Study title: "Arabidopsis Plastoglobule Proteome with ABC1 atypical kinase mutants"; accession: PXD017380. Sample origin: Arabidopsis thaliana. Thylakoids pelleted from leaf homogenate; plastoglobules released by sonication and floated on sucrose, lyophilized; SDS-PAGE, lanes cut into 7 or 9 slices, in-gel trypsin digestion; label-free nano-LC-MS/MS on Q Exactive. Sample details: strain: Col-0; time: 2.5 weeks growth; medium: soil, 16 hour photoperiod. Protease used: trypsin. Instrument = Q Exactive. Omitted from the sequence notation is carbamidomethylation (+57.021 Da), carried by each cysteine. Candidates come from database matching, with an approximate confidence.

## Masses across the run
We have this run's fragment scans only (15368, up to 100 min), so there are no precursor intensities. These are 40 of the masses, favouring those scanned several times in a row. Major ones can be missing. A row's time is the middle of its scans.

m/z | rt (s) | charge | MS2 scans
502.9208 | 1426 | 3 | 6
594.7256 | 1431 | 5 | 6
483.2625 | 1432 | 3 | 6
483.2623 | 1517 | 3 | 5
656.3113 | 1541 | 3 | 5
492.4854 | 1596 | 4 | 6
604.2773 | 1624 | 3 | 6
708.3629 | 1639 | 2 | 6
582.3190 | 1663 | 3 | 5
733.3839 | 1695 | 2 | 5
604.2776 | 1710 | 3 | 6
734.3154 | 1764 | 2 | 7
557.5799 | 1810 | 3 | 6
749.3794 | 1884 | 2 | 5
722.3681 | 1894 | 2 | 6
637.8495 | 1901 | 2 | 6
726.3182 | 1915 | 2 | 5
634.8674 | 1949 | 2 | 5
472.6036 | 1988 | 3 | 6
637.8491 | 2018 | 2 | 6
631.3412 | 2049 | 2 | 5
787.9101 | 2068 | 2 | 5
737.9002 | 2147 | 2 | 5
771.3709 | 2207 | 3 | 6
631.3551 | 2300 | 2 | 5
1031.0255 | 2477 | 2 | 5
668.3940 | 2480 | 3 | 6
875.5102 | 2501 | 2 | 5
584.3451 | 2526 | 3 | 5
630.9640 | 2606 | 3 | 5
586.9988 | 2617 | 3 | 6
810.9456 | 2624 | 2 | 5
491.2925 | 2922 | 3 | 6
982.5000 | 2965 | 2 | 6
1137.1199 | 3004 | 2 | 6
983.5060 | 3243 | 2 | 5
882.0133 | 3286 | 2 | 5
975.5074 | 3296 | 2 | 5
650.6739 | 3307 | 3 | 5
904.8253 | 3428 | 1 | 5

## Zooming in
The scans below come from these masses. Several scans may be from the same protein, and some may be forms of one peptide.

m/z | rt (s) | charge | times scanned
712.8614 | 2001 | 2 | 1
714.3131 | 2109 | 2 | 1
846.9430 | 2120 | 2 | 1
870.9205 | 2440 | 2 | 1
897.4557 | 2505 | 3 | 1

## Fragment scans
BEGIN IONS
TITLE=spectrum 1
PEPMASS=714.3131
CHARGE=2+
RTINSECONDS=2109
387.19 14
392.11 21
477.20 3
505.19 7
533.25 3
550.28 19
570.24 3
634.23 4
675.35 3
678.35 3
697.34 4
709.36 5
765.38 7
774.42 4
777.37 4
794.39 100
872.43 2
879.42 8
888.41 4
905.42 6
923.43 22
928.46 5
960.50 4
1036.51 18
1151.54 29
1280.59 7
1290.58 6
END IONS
Rank 1: M[Oxidation]EDLEPFYPDR
Assignment confidence: 99%
Fragment annotation: 387.19: y3, 392.11: b3, 477.20: a4, 505.19: b4, 570.24: b5-CH4SO, 634.23: b5, 697.34: y5, 777.37: y6-NH3, 794.39: y6, 905.42: y7-H2O, 923.43: y7, 1036.51: y8, 1151.54: y9, 1280.59: y10

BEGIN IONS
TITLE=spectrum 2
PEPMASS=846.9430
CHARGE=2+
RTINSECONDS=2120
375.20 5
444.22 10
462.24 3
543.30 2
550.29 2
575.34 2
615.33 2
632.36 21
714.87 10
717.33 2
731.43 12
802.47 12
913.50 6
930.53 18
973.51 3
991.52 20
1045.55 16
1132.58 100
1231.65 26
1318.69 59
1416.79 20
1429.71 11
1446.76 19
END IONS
Rank 1: FVQSVSDQAVGMGVIR
Assignment confidence: 99%
Fragment annotation: 375.20: b3, 444.22: b4-H2O, 462.24: b4, 543.30: b5-H2O, 575.34: y5, 615.33: y6-NH3, 632.36: y6, 714.87: y14-H2O++, 731.43: y7, 802.47: y8, 913.50: y9-NH3, 930.53: y9, 1045.55: y10, 1132.58: y11, 1231.65: y12, 1318.69: y13, 1429.71: y14-NH3, 1446.76: y14

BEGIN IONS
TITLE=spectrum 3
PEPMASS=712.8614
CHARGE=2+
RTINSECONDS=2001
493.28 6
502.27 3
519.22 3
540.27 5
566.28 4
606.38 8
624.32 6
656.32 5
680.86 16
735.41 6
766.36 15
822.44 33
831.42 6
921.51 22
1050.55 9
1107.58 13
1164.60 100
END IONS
Rank 1: LM[Oxidation]GGEVSELQFAK
Assignment confidence: 99%
Fragment annotation: 493.28: y4, 624.32: y12-CH4SO++, 656.32: y12++, 680.86: p-CH4SO++, 735.41: y6, 822.44: y7, 921.51: y8, 1050.55: y9, 1107.58: y10, 1164.60: y11

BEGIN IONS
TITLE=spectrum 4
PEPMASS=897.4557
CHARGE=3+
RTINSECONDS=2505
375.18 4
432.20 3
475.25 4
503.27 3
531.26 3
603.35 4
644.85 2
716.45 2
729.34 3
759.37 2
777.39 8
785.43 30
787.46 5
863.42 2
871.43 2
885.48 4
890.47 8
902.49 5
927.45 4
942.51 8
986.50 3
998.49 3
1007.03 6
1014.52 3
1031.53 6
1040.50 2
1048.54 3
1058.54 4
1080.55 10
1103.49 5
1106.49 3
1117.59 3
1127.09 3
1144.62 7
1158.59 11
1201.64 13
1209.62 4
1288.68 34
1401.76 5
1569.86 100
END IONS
Rank 1: NLM[Oxidation]GVM[Oxidation]EGGSIPALSGLEDALKAEQK
Assignment confidence: 99%
Fragment annotation: 432.20: b4, 475.25: y4, 531.26: b5, 603.35: y5, 644.85: y12++, 785.43: y15++, 787.46: y7, 885.48: y17++, 902.49: y8, 942.51: y19++, 1007.03: y20++, 1014.52: y9-NH3, 1031.53: y9, 1048.54: y21-CH4SO++, 1080.55: y21++, 1103.49: b11-H2O, 1144.62: y10, 1158.59: y23++, 1201.64: y11, 1288.68: y12, 1401.76: y13, 1569.86: y15

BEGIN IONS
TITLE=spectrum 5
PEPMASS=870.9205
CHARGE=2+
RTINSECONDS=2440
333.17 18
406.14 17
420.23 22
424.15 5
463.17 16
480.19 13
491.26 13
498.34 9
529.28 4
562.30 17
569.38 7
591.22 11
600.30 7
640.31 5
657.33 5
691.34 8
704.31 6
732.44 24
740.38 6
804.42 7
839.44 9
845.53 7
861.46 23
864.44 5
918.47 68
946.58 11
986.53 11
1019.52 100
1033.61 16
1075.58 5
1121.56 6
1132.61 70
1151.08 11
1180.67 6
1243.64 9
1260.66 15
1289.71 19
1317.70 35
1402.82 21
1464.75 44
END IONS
Rank 1: EM[Oxidation]FGQLTGGLEAAWSK
Assignment confidence: 99%
Fragment annotation: 420.23: y3, 424.15: b3, 463.17: b4-H2O, 480.19: int. M[Oxidation]FGQ, 491.26: y4, 562.30: y5, 591.22: b5-H2O, 691.34: y6, 704.31: b6-H2O, 804.42: y7, 861.46: y8, 918.47: y9, 1019.52: y10, 1132.61: y11, 1243.64: y12-NH3, 1260.66: y12, 1317.70: y13, 1464.75: y14

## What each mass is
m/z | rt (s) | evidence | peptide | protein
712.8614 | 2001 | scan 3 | LM[Oxidation]GGEVSELQFAK | FFC
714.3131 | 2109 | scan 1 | M[Oxidation]EDLEPFYPDR | FFC
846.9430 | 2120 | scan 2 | FVQSVSDQAVGMGVIR | FFC
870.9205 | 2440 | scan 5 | EM[Oxidation]FGQLTGGLEAAWSK | FFC
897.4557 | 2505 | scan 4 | NLM[Oxidation]GVM[Oxidation]EGGSIPALSGLEDALKAEQK | FFC

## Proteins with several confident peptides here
- Scans 1, 2, 3, 4 and 5: 5 peptides of Signal recognition particle subunit SRP54, chloroplastic (FFC, P37107). These scans cover residues 76-91, 127-142, 161-173, 354-364 and 504-529 of its 564 residues.